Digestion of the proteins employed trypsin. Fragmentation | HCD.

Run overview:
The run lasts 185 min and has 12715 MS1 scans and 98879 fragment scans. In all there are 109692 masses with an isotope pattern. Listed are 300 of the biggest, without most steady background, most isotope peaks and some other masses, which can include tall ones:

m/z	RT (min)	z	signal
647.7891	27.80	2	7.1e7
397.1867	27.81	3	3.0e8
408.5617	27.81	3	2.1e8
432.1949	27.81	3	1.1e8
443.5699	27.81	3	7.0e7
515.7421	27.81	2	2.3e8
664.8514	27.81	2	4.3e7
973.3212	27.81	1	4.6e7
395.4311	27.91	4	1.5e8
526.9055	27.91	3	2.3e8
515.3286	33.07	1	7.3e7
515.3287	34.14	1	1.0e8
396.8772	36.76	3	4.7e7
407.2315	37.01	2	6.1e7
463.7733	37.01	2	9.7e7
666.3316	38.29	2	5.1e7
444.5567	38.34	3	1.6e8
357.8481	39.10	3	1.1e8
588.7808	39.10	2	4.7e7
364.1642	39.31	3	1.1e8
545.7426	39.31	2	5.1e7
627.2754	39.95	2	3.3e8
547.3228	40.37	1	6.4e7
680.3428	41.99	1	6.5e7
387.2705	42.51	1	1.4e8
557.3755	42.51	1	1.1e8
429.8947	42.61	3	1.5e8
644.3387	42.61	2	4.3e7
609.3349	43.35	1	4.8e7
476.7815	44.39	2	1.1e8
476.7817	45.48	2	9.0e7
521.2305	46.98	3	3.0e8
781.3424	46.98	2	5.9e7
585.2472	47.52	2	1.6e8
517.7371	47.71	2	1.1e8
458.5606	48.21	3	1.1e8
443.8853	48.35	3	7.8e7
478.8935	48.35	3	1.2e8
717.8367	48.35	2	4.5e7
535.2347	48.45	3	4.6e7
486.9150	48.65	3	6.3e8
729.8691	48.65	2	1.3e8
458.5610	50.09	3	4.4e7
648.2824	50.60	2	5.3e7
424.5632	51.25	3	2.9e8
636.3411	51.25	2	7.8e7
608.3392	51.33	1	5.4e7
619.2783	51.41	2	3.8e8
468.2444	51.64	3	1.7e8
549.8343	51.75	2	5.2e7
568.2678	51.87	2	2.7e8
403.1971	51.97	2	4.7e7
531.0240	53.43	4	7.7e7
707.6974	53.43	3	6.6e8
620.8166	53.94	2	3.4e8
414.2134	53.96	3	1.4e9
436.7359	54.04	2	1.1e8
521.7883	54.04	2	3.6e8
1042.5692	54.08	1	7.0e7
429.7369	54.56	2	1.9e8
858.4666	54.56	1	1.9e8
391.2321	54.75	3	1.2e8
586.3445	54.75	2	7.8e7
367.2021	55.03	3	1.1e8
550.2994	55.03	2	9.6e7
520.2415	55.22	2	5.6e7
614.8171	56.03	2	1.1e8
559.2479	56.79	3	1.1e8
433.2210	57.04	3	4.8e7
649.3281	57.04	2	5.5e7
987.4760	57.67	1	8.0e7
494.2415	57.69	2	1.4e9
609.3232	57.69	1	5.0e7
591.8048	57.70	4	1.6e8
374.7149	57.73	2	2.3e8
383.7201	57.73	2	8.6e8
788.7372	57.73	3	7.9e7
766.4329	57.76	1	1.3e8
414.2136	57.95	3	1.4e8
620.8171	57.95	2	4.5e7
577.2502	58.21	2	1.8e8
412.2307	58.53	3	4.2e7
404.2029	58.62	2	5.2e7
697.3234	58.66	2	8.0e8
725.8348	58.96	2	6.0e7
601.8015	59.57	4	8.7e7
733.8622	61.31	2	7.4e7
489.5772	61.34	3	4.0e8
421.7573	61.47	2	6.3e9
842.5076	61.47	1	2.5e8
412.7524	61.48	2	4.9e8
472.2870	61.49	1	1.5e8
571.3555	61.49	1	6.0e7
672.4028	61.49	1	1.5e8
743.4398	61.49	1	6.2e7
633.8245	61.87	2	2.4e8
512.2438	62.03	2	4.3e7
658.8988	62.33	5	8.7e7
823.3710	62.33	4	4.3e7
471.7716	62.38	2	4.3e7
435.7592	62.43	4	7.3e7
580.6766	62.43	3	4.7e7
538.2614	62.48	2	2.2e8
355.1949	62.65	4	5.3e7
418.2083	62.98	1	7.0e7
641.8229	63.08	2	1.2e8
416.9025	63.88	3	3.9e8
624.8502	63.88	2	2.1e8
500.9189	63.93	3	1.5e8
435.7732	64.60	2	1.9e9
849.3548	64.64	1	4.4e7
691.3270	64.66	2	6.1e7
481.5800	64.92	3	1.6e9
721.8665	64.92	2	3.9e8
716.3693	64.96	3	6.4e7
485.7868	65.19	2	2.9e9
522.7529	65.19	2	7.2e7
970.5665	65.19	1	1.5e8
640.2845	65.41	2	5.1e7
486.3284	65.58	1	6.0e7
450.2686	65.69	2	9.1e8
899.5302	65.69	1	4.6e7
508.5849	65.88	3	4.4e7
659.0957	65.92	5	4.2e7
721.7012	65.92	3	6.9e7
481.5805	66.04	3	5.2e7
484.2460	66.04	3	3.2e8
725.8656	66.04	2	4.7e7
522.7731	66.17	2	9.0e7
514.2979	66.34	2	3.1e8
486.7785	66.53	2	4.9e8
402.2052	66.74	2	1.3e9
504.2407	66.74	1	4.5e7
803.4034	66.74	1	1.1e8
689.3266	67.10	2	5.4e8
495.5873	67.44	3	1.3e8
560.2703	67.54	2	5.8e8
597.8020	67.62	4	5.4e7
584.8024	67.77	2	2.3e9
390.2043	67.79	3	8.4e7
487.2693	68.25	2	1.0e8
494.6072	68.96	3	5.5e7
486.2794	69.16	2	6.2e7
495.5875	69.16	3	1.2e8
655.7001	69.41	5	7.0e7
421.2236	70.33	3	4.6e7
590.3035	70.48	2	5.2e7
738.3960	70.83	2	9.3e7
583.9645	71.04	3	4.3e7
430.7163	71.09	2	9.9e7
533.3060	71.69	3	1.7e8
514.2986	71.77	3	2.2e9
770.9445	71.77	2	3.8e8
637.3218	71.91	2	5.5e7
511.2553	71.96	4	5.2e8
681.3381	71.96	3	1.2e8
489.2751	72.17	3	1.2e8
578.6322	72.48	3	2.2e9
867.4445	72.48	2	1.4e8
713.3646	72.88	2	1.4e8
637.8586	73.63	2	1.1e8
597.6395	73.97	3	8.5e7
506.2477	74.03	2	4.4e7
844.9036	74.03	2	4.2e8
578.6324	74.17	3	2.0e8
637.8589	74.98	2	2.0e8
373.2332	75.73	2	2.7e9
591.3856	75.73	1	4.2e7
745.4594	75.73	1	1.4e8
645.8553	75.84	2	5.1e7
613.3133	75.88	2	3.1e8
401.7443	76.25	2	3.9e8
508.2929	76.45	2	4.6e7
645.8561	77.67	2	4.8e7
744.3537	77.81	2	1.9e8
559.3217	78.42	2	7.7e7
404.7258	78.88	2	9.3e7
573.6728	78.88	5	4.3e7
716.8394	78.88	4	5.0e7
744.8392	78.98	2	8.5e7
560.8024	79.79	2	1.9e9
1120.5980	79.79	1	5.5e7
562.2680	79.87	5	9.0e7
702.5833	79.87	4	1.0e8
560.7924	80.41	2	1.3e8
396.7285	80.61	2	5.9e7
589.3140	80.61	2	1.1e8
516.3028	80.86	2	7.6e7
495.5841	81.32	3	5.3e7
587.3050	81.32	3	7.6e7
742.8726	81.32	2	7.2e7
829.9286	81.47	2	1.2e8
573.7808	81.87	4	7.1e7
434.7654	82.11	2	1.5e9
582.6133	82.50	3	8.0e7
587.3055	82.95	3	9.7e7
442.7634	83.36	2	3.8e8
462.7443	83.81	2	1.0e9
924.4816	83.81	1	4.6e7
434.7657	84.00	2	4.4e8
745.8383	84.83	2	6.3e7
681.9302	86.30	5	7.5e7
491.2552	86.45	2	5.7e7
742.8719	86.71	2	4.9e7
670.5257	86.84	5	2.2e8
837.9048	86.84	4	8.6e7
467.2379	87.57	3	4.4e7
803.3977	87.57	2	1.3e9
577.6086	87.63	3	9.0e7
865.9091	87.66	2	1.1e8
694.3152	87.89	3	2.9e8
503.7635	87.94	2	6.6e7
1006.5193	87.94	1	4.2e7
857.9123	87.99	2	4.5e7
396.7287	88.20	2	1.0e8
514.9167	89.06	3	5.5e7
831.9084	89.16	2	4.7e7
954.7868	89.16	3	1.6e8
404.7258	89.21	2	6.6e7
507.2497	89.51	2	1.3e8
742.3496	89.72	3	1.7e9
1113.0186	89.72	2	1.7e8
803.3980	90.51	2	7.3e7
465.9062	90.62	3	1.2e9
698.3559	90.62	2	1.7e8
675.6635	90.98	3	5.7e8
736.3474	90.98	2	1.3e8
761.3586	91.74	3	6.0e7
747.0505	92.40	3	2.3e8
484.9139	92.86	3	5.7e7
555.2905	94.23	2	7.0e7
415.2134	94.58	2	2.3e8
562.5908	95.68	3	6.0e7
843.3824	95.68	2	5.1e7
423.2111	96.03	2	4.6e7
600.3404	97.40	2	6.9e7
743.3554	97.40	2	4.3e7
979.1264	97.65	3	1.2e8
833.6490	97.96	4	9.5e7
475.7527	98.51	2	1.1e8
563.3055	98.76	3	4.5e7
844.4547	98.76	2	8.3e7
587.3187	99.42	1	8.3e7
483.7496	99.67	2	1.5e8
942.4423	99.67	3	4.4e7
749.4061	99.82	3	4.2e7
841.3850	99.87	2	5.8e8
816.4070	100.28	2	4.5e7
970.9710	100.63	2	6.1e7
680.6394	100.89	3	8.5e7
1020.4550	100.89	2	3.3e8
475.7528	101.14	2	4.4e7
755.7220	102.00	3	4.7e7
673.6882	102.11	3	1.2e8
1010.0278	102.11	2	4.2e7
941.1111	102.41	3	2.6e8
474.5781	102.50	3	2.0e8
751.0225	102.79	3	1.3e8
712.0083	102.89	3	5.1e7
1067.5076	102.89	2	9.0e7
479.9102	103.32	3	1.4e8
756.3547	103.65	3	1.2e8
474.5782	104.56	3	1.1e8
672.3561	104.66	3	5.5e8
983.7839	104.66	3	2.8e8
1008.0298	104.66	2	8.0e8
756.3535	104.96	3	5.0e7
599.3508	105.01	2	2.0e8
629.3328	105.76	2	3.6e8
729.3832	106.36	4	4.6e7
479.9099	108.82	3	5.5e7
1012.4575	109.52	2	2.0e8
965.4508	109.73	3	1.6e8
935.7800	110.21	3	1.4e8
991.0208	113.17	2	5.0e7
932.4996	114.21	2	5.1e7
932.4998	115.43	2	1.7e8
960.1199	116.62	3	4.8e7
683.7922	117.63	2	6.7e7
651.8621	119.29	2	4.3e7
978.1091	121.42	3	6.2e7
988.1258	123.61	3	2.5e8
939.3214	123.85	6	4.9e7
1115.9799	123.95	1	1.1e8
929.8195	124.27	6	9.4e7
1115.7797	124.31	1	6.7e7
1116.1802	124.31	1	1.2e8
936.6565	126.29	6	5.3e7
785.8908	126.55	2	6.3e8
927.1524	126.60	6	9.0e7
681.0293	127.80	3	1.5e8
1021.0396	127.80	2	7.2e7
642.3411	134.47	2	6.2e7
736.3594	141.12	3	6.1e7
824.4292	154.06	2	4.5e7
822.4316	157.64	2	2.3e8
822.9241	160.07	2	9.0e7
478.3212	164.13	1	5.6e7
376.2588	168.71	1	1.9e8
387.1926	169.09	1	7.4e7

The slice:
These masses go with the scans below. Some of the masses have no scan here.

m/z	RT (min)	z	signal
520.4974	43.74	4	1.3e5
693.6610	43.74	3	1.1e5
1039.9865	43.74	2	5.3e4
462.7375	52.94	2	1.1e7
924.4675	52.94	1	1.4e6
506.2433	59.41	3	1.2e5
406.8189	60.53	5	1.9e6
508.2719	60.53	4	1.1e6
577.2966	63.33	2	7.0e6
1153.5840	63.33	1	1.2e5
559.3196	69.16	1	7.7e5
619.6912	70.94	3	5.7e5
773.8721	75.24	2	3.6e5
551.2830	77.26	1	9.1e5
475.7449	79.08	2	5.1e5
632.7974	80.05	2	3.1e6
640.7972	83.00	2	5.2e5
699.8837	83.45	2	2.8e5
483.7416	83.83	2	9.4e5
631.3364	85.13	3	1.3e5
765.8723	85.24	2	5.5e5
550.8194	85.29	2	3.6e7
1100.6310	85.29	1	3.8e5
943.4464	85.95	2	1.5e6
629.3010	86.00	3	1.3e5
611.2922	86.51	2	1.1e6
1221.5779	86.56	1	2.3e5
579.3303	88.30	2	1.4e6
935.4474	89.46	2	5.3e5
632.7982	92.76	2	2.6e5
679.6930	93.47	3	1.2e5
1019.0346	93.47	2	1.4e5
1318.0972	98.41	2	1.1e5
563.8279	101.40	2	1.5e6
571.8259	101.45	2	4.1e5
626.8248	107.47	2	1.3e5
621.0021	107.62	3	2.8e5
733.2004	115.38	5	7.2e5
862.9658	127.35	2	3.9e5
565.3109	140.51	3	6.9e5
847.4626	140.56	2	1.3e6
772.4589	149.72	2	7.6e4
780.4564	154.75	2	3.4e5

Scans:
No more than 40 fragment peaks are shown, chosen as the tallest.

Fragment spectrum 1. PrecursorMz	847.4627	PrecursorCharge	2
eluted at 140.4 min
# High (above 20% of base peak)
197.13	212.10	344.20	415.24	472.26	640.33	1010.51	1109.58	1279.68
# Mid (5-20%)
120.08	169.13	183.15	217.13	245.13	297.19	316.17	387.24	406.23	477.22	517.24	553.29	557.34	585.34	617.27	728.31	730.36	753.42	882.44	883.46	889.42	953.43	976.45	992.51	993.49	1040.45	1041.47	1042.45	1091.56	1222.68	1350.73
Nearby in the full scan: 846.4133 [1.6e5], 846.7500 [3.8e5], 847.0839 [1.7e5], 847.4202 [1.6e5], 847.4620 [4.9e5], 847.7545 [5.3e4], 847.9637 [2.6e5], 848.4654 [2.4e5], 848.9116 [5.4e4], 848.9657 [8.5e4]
Proposed peptide: (+26.02)-LGFAGLVQEISFGTTK
Match confidence: 90%
Fragment assignments:
120.08 immonium F
169.13 a2
197.13 b2
344.20 b3
387.24 a4
406.23 y4
415.24 b4
472.26 b5
553.29 y5
585.34 b6
640.33 y6
753.42 y7
882.44 y8
992.51 y9-H2O
993.49 y9-NH3
1010.51 y9
1091.56 y10-H2O
1109.58 y10
1222.68 y11
1279.68 y12
1350.73 y13

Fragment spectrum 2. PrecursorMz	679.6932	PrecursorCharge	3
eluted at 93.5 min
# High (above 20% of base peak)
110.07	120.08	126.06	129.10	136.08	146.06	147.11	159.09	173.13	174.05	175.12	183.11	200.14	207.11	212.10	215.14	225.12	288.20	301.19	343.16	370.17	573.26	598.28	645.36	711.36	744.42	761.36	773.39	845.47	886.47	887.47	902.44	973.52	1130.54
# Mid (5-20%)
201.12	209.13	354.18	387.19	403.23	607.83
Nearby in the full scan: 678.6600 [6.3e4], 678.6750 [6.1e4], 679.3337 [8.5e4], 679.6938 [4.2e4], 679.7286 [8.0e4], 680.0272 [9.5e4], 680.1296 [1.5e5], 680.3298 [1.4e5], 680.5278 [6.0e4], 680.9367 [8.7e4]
Proposed peptide: ITGDPNIPAGQQTVEIDLR
Match confidence: 99%
Fragment assignments:
175.12 y1
215.14 b2
288.20 y2
354.18 int. PAGQ
387.19 b4
403.23 y3
598.28 b6
645.36 y5
711.36 b7
744.42 y6
845.47 y7
973.52 y8

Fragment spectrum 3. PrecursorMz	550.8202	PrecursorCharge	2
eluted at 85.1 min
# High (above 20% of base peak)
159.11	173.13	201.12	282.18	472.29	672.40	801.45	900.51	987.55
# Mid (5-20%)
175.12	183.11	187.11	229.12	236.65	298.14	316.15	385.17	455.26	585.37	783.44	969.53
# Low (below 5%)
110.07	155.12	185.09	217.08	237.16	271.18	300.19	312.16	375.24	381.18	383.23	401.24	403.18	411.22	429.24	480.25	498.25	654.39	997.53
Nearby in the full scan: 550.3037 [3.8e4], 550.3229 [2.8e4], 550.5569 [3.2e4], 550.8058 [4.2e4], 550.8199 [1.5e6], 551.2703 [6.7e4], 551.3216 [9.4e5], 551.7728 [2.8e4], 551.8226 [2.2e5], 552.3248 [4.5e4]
Proposed peptide: ISVESIPSLR
Match confidence: 99%
Fragment assignments:
159.11 int. SV-CO
173.13 a2
175.12 y1
183.11 b2-H2O
185.09 int. PS
187.11 int. SV
201.12 b2
217.08 int. ES
229.12 int. VE
271.18 y2-NH3
282.18 b3-H2O
298.14 int. SVE-H2O
300.19 b3
316.15 int. SVE
375.24 y3
401.24 a4
403.18 int. SVES
411.22 b4-H2O
429.24 b4
455.26 y4-NH3
472.29 y4
498.25 b5-H2O
585.37 y5
654.39 y6-H2O
672.40 y6
783.44 y7-H2O
801.45 y7
900.51 y8
969.53 y9-H2O
987.55 y9

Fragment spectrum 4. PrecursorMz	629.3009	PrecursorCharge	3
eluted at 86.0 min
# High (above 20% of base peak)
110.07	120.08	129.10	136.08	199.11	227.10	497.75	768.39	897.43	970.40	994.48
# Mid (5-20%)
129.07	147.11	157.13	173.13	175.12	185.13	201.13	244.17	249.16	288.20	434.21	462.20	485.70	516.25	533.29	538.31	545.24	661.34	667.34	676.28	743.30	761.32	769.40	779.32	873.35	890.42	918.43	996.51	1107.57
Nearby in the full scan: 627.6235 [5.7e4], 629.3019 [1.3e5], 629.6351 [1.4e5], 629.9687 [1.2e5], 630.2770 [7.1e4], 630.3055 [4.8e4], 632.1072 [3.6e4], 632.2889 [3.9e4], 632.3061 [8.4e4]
Proposed peptide: M(+15.99)TGGVTSELPETEYSLR
Match confidence: 99%
Fragment assignments:
136.08 immonium Y
173.13 int. VT-CO
175.12 y1
199.11 int. PE-CO
201.13 int. VT
227.10 int. PE
288.20 y2
434.21 a5
462.20 b5
497.75 y8++
538.31 y4
545.24 b6-H2O
667.34 y5
761.32 b8-H2O
768.39 y6
779.32 b8
897.43 y7
994.48 y8
1107.57 y9

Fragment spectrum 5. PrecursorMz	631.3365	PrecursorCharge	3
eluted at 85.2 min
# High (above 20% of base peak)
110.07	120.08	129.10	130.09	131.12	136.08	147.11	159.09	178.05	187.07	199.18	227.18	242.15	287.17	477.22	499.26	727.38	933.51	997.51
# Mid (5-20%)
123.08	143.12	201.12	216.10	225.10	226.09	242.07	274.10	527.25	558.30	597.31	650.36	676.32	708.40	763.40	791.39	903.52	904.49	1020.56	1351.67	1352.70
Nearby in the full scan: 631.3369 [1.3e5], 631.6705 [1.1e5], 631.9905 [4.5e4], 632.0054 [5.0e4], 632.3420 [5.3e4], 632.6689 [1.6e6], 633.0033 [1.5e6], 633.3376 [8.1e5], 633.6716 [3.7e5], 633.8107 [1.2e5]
Proposed peptide: ILGSGISSSSVLH(+57.02)GM(+15.99)VFK
Match confidence: 40%
Other contenders: anything else, probability 60%
Fragment assignments:
110.07 immonium H
120.08 immonium F
129.10 y1-H2O
130.09 y1-NH3
147.11 y1
199.18 a2
227.18 b2
791.39 y6
1351.67 y12

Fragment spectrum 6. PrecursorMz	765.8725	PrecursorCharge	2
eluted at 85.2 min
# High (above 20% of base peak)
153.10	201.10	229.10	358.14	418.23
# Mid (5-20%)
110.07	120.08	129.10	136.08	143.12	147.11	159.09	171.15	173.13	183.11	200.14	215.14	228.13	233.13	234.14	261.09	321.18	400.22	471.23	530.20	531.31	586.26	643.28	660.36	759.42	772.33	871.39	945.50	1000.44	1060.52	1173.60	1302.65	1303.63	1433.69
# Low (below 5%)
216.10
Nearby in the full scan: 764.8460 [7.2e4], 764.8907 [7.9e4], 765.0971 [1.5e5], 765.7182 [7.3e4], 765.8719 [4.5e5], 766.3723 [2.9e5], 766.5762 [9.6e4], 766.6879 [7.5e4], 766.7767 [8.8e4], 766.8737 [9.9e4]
Proposed peptide: PMEIDGEVEIPSSK
Match confidence: 99%
Fragment assignments:
129.10 y1-H2O
147.11 y1
201.10 a2
229.10 b2
234.14 y2
261.09 int. ME
321.18 y3
358.14 b3
400.22 y4-H2O
418.23 y4
471.23 b4
531.31 y5
586.26 b5
643.28 b6
660.36 y6
759.42 y7
772.33 b7
871.39 b8
945.50 y9
1000.44 b9
1060.52 y10
1173.60 y11
1302.65 y12
1433.69 y13

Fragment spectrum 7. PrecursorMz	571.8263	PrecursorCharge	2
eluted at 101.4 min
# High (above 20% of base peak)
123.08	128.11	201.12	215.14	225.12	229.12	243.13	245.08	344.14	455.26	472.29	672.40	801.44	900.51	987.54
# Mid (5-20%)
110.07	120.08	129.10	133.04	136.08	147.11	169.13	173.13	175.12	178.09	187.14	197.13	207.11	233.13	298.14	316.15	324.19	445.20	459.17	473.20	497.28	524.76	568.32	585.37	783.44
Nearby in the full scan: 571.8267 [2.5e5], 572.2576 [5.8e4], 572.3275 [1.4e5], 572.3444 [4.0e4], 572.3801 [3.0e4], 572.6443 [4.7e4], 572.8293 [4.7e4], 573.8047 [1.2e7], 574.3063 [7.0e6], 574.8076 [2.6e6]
Relative to scan 3, the neutral mass is about 42.01 Da heavier. Recurring here: scan 3's y1, y4, y5, y6, y7, y8 and y9. Moved by the same mass: scan 3's b2 to 243.13.
Proposed peptide: (+42.01)-ISVESIPSLR
Match confidence: 85%
Other contenders: anything else, probability 15%
Fragment assignments:
128.11 a1
173.13 int. SI-CO
175.12 y1
201.12 int. SI
215.14 a2
225.12 b2-H2O
229.12 int. VE
243.13 b2
324.19 b3-H2O
455.26 y4-NH3
472.29 y4
585.37 y5
672.40 y6
783.44 y7-H2O
801.44 y7
900.51 y8
987.54 y9

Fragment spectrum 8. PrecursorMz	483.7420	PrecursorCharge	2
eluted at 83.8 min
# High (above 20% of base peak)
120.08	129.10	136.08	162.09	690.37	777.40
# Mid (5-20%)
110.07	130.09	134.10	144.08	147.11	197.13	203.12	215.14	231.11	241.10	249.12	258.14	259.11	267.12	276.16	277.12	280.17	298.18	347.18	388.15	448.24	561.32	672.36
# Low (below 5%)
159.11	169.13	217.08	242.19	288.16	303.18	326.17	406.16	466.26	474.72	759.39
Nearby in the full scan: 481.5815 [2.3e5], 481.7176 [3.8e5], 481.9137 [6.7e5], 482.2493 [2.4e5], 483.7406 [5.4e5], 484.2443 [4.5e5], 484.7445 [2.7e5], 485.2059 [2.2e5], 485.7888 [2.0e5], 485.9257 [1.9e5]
Proposed peptide: (+42.01)-FSELTAEK
Match confidence: 85%
Other contenders: anything else, probability 15%
Fragment assignments:
120.08 immonium F
129.10 y1-H2O
130.09 y1-NH3
147.11 y1
162.09 a1
197.13 int. LT-H2O
215.14 int. LT
217.08 int. SE
249.12 a2
258.14 y2-H2O
259.11 b2-H2O
276.16 y2
277.12 b2
388.15 b3-H2O
406.16 b3
448.24 y4
561.32 y5
672.36 y6-H2O
690.37 y6
759.39 y7-H2O
777.40 y7

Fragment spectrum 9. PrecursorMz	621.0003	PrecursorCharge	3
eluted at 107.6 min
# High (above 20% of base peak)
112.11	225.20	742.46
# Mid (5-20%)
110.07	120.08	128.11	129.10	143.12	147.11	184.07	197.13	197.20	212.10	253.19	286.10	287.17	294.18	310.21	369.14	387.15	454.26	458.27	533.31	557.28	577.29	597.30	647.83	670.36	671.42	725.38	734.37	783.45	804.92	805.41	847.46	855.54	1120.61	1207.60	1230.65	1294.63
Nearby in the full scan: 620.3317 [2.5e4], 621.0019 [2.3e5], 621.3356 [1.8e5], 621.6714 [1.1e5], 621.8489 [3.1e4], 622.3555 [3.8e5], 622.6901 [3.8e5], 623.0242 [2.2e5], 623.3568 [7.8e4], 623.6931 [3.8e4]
Proposed peptide: (+26.02)-ILGSGISSSSVLHGM(+15.99)VFK
Match confidence: 80%
Other contenders: anything else, probability 20%
Fragment assignments:
110.07 immonium H
112.11 a1
120.08 immonium F
129.10 y1-H2O
147.11 y1
197.13 y3++
225.20 a2
253.19 b2
294.18 y2
310.21 b3
454.26 b5
533.31 y5-CH4SO
597.30 y5
647.83 y12++
670.36 y6-CH4SO
734.37 y6
783.45 y7-CH4SO
804.92 y16++
847.46 y7
1207.60 y11
1230.65 y12-CH4SO
1294.63 y12

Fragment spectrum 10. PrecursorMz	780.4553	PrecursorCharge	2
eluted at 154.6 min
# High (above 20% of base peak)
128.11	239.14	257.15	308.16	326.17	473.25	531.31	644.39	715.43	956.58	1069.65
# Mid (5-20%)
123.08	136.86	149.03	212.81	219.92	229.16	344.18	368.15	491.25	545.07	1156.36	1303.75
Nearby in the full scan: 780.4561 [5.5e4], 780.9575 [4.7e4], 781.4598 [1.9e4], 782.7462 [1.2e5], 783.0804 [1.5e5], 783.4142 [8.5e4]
Proposed peptide: (+42.01)-LTSFIGAIAIGDLVK
Match confidence: 90%
Fragment assignments:
128.11 a1
229.16 a2
239.14 b2-H2O
257.15 b2
326.17 b3-H2O
344.18 b3
473.25 b4-H2O
491.25 b4
531.31 y5
644.39 y6
715.43 y7
956.58 y10
1069.65 y11
1303.75 y13

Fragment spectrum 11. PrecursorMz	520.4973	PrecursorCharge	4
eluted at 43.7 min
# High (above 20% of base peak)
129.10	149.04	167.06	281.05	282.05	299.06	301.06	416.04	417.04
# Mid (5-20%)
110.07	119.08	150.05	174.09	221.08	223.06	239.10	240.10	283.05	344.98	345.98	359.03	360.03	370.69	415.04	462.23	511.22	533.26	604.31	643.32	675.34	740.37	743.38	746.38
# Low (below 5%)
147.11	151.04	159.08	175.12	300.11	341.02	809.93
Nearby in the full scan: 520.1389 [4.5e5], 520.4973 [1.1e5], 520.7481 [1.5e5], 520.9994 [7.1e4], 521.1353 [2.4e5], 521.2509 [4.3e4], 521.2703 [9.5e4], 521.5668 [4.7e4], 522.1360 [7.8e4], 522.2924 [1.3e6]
Proposed peptide: NSASM(+15.99)SPGHPTHLAAAASAER
Match confidence: 90%
Fragment assignments:
110.07 immonium H
174.09 a2
175.12 y1
462.23 y4
533.26 y5
604.31 y6
675.34 y7
743.38 y15++
746.38 y8

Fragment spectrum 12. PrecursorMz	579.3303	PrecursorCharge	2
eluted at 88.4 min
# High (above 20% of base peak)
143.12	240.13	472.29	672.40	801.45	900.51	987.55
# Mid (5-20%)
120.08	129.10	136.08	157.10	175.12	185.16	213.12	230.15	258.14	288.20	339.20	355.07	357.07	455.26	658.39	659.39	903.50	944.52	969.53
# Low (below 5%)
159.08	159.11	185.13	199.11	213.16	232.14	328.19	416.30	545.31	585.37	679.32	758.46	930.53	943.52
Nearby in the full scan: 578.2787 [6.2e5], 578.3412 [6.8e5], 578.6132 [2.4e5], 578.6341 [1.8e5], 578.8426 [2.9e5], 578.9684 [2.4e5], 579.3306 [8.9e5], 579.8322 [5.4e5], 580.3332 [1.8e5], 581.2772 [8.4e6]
Compared with scan 3, the neutral mass is about 57.02 Da heavier. Shared peaks include scan 3's y1, y4, y5, y6, y7, y8 and y9. Moved by the same mass: scan 3's b2 to 258.14.
Proposed peptide: (+57.02)-ISVESIPSLR
Match confidence: 75%
Other contenders: anything else, probability 25%
Fragment assignments:
143.12 a1
175.12 y1
230.15 a2
240.13 b2-H2O
258.14 b2
288.20 y2
339.20 b3-H2O
455.26 y4-NH3
472.29 y4
585.37 y5
672.40 y6
801.45 y7
900.51 y8
969.53 y9-H2O
987.55 y9

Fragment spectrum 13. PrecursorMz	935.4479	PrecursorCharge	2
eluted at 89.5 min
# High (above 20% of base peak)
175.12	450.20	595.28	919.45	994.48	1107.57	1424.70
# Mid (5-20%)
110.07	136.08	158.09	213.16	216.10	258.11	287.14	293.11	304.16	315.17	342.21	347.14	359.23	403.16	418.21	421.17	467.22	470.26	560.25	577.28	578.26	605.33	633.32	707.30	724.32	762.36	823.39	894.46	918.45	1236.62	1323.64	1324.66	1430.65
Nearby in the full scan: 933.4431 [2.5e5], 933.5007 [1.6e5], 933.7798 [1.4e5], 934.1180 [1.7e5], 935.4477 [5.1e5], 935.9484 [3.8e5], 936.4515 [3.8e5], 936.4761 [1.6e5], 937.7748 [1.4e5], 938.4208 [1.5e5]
Against scan 4, this peptide measures about 16.00 Da lighter. Shared peaks include scan 4's y1, y8 and y9.
Proposed peptide: MTGGVTSELPETEYSLR
Match confidence: 90%
Fragment assignments:
136.08 immonium Y
158.09 y1-NH3
175.12 y1
216.10 int. TGG
315.17 int. TGGV
347.14 b4
994.48 y8
1107.57 y9
1236.62 y10
1323.64 y11
1424.70 y12

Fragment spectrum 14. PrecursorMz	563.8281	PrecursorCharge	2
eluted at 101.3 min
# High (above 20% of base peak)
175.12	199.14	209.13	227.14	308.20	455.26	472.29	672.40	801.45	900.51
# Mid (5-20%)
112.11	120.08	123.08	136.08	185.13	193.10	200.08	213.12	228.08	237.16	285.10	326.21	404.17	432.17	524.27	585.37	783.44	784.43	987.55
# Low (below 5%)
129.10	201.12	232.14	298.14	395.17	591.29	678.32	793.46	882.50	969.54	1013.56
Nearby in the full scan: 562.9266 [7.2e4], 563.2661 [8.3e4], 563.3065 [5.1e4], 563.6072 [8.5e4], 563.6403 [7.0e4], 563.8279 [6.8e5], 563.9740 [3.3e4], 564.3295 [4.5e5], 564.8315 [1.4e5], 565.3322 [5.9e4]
Compared with scan 3, the neutral mass is about 26.02 Da heavier. Shared peaks include that scan's y1, y4, y5, y6, y7, y8 and y9. Shifted by that mass: that scan's b2 to 227.14, b3 to 326.21.
Proposed peptide: (+26.02)-ISVESIPSLR
Match confidence: 85%
Other contenders: anything else, probability 15%
Fragment assignments:
112.11 a1
175.12 y1
199.14 a2
201.12 int. SI
209.13 b2-H2O
227.14 b2
308.20 b3-H2O
326.21 b3
472.29 y4
524.27 b5-H2O
585.37 y5
672.40 y6
783.44 y7-H2O
801.45 y7
882.50 y8-H2O
900.51 y8
969.54 y9-H2O
987.55 y9

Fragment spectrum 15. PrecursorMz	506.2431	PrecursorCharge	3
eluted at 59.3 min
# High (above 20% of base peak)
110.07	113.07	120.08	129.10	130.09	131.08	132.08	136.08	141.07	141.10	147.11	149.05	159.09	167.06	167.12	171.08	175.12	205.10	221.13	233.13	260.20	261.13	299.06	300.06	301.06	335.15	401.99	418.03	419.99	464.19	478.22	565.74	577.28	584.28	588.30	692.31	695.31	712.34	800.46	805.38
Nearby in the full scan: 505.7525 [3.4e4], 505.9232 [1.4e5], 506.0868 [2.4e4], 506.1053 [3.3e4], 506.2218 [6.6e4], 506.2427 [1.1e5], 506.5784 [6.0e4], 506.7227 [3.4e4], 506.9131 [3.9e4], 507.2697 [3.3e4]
Proposed peptide: (+42.01)-QRQEQIDLEC(+57.02)R
Match confidence: 85%
Other contenders: anything else, probability 15%
Fragment assignments:
171.08 b1
175.12 y1
335.15 y2
464.19 y3
577.28 y4
584.28 b4
692.31 y5
695.31 b5-NH3
712.34 b5
805.38 y6

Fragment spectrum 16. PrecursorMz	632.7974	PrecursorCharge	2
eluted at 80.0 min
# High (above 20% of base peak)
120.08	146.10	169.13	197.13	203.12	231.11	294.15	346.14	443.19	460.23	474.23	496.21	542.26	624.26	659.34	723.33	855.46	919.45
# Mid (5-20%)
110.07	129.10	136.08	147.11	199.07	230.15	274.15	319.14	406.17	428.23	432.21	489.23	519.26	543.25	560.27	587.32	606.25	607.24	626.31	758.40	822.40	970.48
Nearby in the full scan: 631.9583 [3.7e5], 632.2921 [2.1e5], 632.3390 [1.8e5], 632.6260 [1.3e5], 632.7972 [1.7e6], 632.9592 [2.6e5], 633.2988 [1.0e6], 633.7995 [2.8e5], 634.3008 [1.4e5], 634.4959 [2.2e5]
Proposed peptide: (+26.02)-FGDPVVQSDM(+15.99)K
Match confidence: 90%
Fragment assignments:
120.08 immonium F
129.10 y1-H2O
146.10 a1
147.11 y1
169.13 int. PV-CO
197.13 int. PV
203.12 a2
230.15 y2-CH4SO
231.11 b2
294.15 y2
346.14 b3
428.23 y8-CH4SO++
432.21 y4-CH4SO
443.19 b4
460.23 y8++
496.21 y4
542.26 b5
560.27 y5-CH4SO
606.25 y5-H2O
607.24 y5-NH3
624.26 y5
626.31 int. PVVQSD
659.34 y6-CH4SO
723.33 y6
758.40 y7-CH4SO
822.40 y7
855.46 y8-CH4SO
919.45 y8
970.48 y9-CH4SO

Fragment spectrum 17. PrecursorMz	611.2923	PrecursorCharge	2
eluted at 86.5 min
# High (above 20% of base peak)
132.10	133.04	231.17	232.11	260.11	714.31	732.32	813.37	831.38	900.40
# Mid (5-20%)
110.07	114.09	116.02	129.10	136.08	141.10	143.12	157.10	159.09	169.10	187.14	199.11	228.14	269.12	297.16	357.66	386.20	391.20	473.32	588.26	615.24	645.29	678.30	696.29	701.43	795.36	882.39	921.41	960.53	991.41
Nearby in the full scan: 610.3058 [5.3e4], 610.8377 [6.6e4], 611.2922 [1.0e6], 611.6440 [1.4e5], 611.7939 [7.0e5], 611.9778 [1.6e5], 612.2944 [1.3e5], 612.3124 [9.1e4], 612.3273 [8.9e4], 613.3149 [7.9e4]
Proposed peptide: VGASASDGSVC(+57.02)VL
Match confidence: 99%
Fragment assignments:
114.09 y1-H2O
129.10 a2
132.10 y1
133.04 immonium C(cam)
157.10 b2
228.14 b3
231.17 y2
232.11 int. VC(+57.02)-CO
260.11 int. VC(+57.02)
297.16 b4-H2O
386.20 b5
391.20 y3
588.26 b7
645.29 b8
714.31 b9-H2O
732.32 b9
813.37 b10-H2O
831.38 b10
991.41 b11

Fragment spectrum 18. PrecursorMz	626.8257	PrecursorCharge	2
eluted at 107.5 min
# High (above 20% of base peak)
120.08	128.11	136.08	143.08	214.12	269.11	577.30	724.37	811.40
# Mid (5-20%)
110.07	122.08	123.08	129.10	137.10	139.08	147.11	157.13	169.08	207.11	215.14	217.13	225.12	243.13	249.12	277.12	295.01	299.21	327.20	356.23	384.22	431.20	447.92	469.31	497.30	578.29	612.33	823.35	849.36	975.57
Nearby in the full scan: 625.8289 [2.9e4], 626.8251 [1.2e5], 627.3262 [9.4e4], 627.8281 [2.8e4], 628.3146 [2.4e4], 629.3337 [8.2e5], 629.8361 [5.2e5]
Proposed peptide: AAAIGIDLGTTYS
Match confidence: 99%
Fragment assignments:
136.08 immonium Y
143.08 b2
214.12 b3
269.11 y2
299.21 a4
327.20 b4
384.22 b5
469.31 a6
497.30 b6
612.33 b7

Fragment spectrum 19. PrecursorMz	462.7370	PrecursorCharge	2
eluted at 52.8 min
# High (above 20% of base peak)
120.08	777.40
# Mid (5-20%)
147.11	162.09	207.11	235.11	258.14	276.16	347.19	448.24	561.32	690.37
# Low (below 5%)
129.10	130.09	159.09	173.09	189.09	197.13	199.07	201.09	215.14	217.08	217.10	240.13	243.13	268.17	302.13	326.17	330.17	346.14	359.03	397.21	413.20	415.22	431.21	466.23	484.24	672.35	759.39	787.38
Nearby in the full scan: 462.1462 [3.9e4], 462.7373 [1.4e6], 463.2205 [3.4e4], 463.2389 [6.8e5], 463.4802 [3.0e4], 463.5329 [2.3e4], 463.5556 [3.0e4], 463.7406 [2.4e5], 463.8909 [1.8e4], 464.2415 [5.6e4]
Against scan 8, the neutral mass is about 42.01 Da lighter. Shared peaks include that scan's y1, y2, y4, y5, y6 and y7. Moved by the same mass: that scan's b2 to 235.11.
Proposed peptide: FSELTAEK
Match confidence: 99%
Fragment assignments:
120.08 immonium F
129.10 y1-H2O
130.09 y1-NH3
147.11 y1
173.09 int. TA
197.13 int. LT-H2O
201.09 int. AE
207.11 a2
215.14 int. LT
217.10 b2-H2O
235.11 b2
243.13 int. EL
258.14 y2-H2O
276.16 y2
302.13 int. TAE
330.17 y3-NH3
346.14 b3-H2O
347.19 y3
415.22 int. ELTA
431.21 y4-NH3
448.24 y4
561.32 y5
672.35 y6-H2O
690.37 y6
759.39 y7-H2O
777.40 y7

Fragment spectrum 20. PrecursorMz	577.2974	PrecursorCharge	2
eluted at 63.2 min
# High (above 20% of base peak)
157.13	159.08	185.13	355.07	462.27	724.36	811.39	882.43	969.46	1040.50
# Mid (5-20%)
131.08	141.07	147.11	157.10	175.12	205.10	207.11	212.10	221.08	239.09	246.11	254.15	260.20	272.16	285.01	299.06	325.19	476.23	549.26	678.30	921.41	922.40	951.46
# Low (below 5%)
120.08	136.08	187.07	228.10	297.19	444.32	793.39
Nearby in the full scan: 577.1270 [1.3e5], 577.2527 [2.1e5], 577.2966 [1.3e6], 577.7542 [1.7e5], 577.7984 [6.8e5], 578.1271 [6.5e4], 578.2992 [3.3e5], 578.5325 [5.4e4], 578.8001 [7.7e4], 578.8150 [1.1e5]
Proposed peptide: LASASFDSTVR
Match confidence: 99%
Fragment assignments:
120.08 immonium F
131.08 int. AS-CO
141.07 int. AS-H2O
157.13 a2
159.08 int. AS
175.12 y1
185.13 b2
228.10 int. SAS-H2O
246.11 int. SAS
254.15 b3-H2O
272.16 b3
325.19 b4-H2O
462.27 y4
476.23 y9-H2O++
724.36 y6
793.39 y7-H2O
811.39 y7
882.43 y8
951.46 y9-H2O
969.46 y9
1040.50 y10

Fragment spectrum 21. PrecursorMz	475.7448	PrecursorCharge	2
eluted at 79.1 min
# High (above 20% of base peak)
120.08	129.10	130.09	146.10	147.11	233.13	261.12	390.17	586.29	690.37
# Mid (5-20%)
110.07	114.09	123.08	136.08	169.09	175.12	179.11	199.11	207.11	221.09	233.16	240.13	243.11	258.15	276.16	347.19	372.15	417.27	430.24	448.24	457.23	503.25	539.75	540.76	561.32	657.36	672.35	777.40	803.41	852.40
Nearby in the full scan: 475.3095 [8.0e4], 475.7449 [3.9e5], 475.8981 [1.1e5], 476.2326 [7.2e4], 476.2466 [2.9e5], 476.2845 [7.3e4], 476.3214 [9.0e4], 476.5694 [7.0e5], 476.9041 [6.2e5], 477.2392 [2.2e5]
Relative to scan 19, the neutral mass is about 26.02 Da heavier. Recurring here: that scan's y1, y2, y3, y4, y5, y6 and y7. Moved by the same mass: that scan's b2 to 261.12.
Proposed peptide: (+26.02)-FSELTAEK
Match confidence: 85%
Other contenders: anything else, probability 15%
Fragment assignments:
120.08 immonium F
129.10 y1-H2O
130.09 y1-NH3
146.10 a1
147.11 y1
233.13 a2
243.11 b2-H2O
258.15 y2-H2O
261.12 b2
276.16 y2
347.19 y3
372.15 b3-H2O
390.17 b3
448.24 y4
503.25 b4
561.32 y5
586.29 b5-H2O
672.35 y6-H2O
690.37 y6
777.40 y7

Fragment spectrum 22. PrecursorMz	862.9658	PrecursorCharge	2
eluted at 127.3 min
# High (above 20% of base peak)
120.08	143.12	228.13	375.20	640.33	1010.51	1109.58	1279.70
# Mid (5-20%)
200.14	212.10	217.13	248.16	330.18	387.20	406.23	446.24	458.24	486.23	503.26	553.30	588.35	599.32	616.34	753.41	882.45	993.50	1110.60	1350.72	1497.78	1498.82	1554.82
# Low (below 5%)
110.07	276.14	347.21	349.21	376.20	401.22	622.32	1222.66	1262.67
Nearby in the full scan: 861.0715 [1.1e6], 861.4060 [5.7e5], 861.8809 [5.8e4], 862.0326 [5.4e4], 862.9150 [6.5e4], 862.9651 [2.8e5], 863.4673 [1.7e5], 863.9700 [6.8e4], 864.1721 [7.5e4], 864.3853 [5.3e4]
Against scan 1, this peptide measures about 31.01 Da heavier. Recurring here: that scan's y6, y7, y8, y9, y10, y11, y12 and y13. Shifted by that mass: that scan's b2 to 228.13, b3 to 375.20, b4 to 446.24, b5 to 503.26, b6 to 616.34.
Proposed peptide: (+57.02)-LGFAGLVQEISFGTTK
Match confidence: 80%
Other contenders: anything else, probability 20%
Fragment assignments:
120.08 immonium F
143.12 a1
200.14 a2
228.13 b2
248.16 y2
276.14 int. GFA
347.21 a3
349.21 y3
375.20 b3
406.23 y4
446.24 b4
503.26 b5
553.30 y5
588.35 a6
616.34 b6
622.32 y6-H2O
640.33 y6
753.41 y7
882.45 y8
993.50 y9-NH3
1010.51 y9
1109.58 y10
1222.66 y11
1262.67 y12-NH3
1279.70 y12
1350.72 y13
1497.78 y14
1554.82 y15

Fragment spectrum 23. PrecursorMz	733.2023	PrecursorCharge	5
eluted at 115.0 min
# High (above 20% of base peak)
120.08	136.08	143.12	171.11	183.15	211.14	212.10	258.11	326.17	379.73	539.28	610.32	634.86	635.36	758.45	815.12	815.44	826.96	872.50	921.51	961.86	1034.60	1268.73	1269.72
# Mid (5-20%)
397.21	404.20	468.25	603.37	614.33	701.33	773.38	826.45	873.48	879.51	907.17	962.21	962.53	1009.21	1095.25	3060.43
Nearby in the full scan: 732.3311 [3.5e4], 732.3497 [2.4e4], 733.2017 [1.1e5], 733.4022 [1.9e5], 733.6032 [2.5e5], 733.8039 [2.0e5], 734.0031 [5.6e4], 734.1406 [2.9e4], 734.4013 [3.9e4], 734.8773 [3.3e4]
Proposed peptide: GIPLDAAAAYYLPR(+28.03)HLAPNPTYPHLYPPYLIR
Match confidence: 30%
Other contenders: anything else, probability 70%
Fragment assignments:
136.08 immonium Y
143.12 a2
171.11 b2
183.15 int. IP-CO
211.14 int. IP
212.10 int. PN
258.11 int. DAA
326.17 int. PLD
379.73 y6++
397.21 int. PLDA
468.25 int. PLDAA
539.28 int. PLDAAA
603.37 int. PR(+28.03)HLA
614.33 y15+++
634.86 y10++
635.36 y10++ isotope
758.45 y6
815.12 y20+++
815.44 y13++
907.17 y22+++
921.51 y7
1034.60 y8
1268.73 y10
1269.72 y21-H2O++

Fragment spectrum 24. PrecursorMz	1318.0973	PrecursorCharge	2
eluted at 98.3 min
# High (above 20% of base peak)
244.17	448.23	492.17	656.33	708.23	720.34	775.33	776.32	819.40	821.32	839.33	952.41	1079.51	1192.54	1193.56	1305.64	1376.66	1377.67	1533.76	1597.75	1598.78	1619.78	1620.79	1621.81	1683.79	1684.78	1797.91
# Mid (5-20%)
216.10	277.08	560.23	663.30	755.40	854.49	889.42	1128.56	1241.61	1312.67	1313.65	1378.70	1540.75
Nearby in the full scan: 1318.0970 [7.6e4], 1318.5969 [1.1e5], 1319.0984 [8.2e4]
Proposed peptide: SQMESM(+31.99)LISGYALNC(+57.02)VVGSQGM(+15.99)PK
Match confidence: 25%
Other contenders: SQM(+31.99)ESMLISGYALNC(+57.02)VVGSQGM(+15.99)PK, probability 10%; anything else, probability 65%
Fragment assignments for the first candidate:
216.10 b2
244.17 y2
448.23 y4
656.33 y7-CH4SO
663.30 y6
708.23 b6-H2O
720.34 y7
755.40 y8-CH4SO
819.40 y8
821.32 b7-H2O
839.33 b7
952.41 b8
1192.54 y11
1305.64 y12
1312.67 y13-CH4SO
1376.66 y13
1377.67 y13 isotope
1619.78 y16-CH4SO
1683.79 y16
1684.78 y16 isotope

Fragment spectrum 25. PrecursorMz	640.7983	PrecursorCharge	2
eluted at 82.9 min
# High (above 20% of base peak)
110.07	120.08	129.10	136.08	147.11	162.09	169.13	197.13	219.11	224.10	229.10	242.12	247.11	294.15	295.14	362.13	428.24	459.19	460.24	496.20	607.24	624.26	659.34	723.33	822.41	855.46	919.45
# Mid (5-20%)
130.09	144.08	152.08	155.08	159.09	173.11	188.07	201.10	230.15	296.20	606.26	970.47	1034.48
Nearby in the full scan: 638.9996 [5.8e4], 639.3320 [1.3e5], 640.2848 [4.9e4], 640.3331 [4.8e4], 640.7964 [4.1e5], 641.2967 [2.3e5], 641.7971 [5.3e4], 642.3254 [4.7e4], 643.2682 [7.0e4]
Relative to scan 16, the neutral mass is about 16.00 Da heavier. The peaks in common include scan 16's y1, y2, y4, y5, y6, y7, y8 and y8++. Shifted by that mass: that scan's b2 to 247.11, b3 to 362.13, b4 to 459.19.
Proposed peptide: (+42.01)-FGDPVVQSDM(+15.99)K
Match confidence: 90%
Fragment assignments:
120.08 immonium F
129.10 y1-H2O
130.09 y1-NH3
147.11 y1
162.09 a1
169.13 int. PV-CO
197.13 int. PV
219.11 a2
229.10 b2-H2O
230.15 y2-CH4SO
247.11 b2
294.15 y2
296.20 int. PVV
362.13 b3
459.19 b4
460.24 y8++
496.20 y4
606.26 y5-H2O
607.24 y5-NH3
624.26 y5
659.34 y6-CH4SO
723.33 y6
822.41 y7
855.46 y8-CH4SO
919.45 y8
1034.48 y9

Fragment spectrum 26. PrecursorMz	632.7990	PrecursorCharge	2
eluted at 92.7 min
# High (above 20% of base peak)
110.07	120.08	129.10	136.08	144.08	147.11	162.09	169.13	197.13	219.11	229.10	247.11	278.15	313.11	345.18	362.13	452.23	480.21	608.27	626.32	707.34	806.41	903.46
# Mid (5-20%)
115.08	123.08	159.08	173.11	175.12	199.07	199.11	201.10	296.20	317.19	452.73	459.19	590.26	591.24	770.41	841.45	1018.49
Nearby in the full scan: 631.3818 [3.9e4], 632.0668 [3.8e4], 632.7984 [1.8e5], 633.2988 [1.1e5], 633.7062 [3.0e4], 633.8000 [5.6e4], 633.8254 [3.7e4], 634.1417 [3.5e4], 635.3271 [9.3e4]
Compared with scan 25, the neutral mass is about 16.00 Da lighter. Recurring here: that scan's b2, b3, b4 and y1. Moved by the same mass: that scan's y2 to 278.15, y4 to 480.21, y5 to 608.27, y6 to 707.34, y7 to 806.41.
Proposed peptide: (+42.01)-FGDPVVQSDMK
Match confidence: 90%
Fragment assignments:
120.08 immonium F
129.10 y1-H2O
147.11 y1
162.09 a1
169.13 int. PV-CO
197.13 int. PV
219.11 a2
229.10 b2-H2O
247.11 b2
278.15 y2
296.20 int. PVV
362.13 b3
452.23 y8++
459.19 b4
480.21 y4
590.26 y5-H2O
591.24 y5-NH3
608.27 y5
626.32 int. PVVQSD
707.34 y6
806.41 y7
903.46 y8
1018.49 y9

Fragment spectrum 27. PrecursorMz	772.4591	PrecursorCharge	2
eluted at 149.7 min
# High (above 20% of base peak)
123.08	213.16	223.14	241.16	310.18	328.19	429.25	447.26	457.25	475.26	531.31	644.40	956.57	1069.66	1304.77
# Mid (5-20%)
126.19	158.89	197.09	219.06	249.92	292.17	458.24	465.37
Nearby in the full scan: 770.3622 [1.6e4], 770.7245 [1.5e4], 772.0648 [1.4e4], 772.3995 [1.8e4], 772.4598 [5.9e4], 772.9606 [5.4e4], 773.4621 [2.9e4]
Proposed peptide: (+26.02)-LTSFIGAIAIGDLVK
Match confidence: 40%
Other contenders: anything else, probability 60%
Fragment assignments:
213.16 a2
223.14 b2-H2O
241.16 b2
310.18 b3-H2O
328.19 b3
447.26 a4
457.25 b4-H2O
475.26 b4
531.31 y5
644.40 y6
956.57 y10
1069.66 y11

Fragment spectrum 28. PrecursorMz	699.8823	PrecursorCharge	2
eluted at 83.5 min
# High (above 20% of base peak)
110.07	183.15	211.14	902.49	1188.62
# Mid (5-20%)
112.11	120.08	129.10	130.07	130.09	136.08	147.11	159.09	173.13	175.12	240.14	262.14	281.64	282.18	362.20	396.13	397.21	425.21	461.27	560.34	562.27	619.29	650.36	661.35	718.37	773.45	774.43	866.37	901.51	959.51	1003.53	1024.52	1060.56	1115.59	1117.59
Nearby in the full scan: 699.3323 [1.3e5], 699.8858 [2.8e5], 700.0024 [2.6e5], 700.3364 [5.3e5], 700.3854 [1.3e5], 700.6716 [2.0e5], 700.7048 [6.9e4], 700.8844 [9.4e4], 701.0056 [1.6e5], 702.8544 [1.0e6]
Proposed peptide: (+26.02)-AIADTGANVVVTGGK
Match confidence: 85%
Other contenders: anything else, probability 15%
Fragment assignments:
129.10 y1-H2O
130.09 y1-NH3
147.11 y1
183.15 a2
211.14 b2
282.18 b3
362.20 y4
397.21 b4
461.27 y5
560.34 y6
773.45 y8
901.51 y10
1117.59 y12
1188.62 y13

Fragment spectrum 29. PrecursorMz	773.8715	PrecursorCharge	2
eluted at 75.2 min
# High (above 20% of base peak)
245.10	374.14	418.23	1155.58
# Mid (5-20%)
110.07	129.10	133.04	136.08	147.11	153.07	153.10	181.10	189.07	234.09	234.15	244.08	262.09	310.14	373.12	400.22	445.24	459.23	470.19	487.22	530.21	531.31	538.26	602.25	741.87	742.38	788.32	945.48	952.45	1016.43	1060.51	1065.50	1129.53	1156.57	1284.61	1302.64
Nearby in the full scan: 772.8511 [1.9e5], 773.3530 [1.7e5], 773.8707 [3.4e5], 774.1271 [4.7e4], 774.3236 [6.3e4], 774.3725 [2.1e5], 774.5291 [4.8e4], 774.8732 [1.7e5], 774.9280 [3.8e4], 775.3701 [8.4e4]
Against scan 6, the neutral mass is about 16.00 Da heavier. Recurring here: that scan's y1, y2, y4, y5, y9, y10 and y12. Shifted by that mass: scan 6's b2 to 245.10, b3 to 374.14, b4 to 487.22, b5 to 602.25, b7 to 788.32.
Proposed peptide: PM(+15.99)EIDGEVEIPSSK
Match confidence: 99%
Fragment assignments:
129.10 y1-H2O
147.11 y1
181.10 b2-CH4SO
234.15 y2
245.10 b2
310.14 b3-CH4SO
374.14 b3
400.22 y4-H2O
418.23 y4
459.23 a4
487.22 b4
531.31 y5
602.25 b5
741.87 parent-CH4SO++
788.32 b7
945.48 y9
1016.43 b9
1060.51 y10
1129.53 b10
1155.58 y11-H2O
1156.57 y11-NH3
1284.61 y12-H2O
1302.64 y12

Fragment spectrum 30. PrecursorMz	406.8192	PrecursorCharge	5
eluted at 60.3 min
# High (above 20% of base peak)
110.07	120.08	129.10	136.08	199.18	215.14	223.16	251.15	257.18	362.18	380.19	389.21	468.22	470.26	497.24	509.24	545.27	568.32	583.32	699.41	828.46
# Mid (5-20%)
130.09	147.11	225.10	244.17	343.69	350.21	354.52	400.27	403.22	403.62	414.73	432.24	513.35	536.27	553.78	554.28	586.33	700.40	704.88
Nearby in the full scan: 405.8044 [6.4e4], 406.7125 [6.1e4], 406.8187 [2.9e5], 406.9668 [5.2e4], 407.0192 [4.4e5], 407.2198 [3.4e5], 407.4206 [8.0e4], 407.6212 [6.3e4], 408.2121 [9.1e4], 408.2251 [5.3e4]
Proposed peptide: HLEELDKSHLEGELRPK
Match confidence: 99%
Fragment assignments:
110.07 immonium H
129.10 y1-H2O
130.09 y1-NH3
147.11 y1
223.16 a2
225.10 int. SH
244.17 y2
251.15 b2
257.18 y4++
350.21 y6++
362.18 b3-H2O
380.19 b3
389.21 y10+++
400.27 y3
403.22 parent-H2O^5
414.73 y7++
468.22 b8-NH3++
470.26 y12+++
509.24 b4
513.35 y4
536.27 b9-H2O++
545.27 b9++
583.32 y10++
699.41 y6
704.88 y12++
828.46 y7

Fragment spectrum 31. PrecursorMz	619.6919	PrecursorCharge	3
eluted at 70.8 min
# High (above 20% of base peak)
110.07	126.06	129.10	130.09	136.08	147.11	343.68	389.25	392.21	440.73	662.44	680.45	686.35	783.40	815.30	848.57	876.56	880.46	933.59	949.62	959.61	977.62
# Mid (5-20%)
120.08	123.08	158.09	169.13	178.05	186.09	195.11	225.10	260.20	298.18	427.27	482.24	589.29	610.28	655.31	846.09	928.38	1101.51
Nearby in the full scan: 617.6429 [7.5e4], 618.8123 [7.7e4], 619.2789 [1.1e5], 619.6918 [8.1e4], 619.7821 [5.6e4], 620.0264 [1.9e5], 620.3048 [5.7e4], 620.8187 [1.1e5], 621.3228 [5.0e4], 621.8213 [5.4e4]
Proposed peptide: LLRPLSPVTPPPPNSGSK
Match confidence: 90%
Fragment assignments:
129.10 y1-H2O
130.09 y1-NH3
147.11 y1
195.11 int. PP
298.18 int. PLS
343.68 y7++
389.25 b7++
392.21 y8++
440.73 y9++
589.29 y6
662.44 b6-H2O
680.45 b6
686.35 y7
783.40 y8
848.57 a8
876.56 b8
880.46 y9
949.62 a9
959.61 b9-H2O
977.62 b9

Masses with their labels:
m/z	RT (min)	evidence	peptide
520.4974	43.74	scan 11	NSASM(+15.99)SPGHPTHLAAAASAER
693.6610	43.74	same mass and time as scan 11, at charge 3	NSASM(+15.99)SPGHPTHLAAAASAER
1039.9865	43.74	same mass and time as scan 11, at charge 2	NSASM(+15.99)SPGHPTHLAAAASAER
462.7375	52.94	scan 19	FSELTAEK
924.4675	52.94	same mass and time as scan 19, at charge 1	FSELTAEK
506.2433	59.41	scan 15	(+42.01)-QRQEQIDLEC(+57.02)R
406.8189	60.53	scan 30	HLEELDKSHLEGELRPK
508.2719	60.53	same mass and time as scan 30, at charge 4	HLEELDKSHLEGELRPK
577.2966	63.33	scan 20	LASASFDSTVR
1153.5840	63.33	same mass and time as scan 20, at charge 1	LASASFDSTVR
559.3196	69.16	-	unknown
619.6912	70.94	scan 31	LLRPLSPVTPPPPNSGSK
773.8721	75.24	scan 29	PM(+15.99)EIDGEVEIPSSK
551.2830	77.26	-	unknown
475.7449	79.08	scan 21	(+26.02)-FSELTAEK
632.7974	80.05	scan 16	(+26.02)-FGDPVVQSDM(+15.99)K
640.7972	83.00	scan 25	(+42.01)-FGDPVVQSDM(+15.99)K
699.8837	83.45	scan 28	(+26.02)-AIADTGANVVVTGGK
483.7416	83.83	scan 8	(+42.01)-FSELTAEK
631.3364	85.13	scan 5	ILGSGISSSSVLH(+57.02)GM(+15.99)VFK (only a guess)
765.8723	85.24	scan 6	PMEIDGEVEIPSSK
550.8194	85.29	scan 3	ISVESIPSLR
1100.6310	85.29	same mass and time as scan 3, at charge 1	ISVESIPSLR
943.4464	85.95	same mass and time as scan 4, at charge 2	M(+15.99)TGGVTSELPETEYSLR
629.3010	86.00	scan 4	M(+15.99)TGGVTSELPETEYSLR
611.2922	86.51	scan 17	VGASASDGSVC(+57.02)VL
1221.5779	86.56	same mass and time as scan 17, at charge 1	VGASASDGSVC(+57.02)VL
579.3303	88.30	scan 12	(+57.02)-ISVESIPSLR (uncertain)
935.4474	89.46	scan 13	MTGGVTSELPETEYSLR
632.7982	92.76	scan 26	(+42.01)-FGDPVVQSDMK
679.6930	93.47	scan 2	ITGDPNIPAGQQTVEIDLR
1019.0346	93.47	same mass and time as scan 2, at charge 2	ITGDPNIPAGQQTVEIDLR
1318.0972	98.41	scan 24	SQMESM(+31.99)LISGYALNC(+57.02)VVGSQGM(+15.99)PK (only a guess)
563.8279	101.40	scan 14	(+26.02)-ISVESIPSLR
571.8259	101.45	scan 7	(+42.01)-ISVESIPSLR
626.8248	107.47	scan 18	AAAIGIDLGTTYS
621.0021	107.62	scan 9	(+26.02)-ILGSGISSSSVLHGM(+15.99)VFK (uncertain)
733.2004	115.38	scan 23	GIPLDAAAAYYLPR(+28.03)HLAPNPTYPHLYPPYLIR (only a guess)
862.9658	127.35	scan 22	(+57.02)-LGFAGLVQEISFGTTK (uncertain)
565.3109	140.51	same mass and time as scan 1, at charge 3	(+26.02)-LGFAGLVQEISFGTTK
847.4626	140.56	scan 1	(+26.02)-LGFAGLVQEISFGTTK
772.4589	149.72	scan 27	(+26.02)-LTSFIGAIAIGDLVK (only a guess)
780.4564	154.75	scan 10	(+42.01)-LTSFIGAIAIGDLVK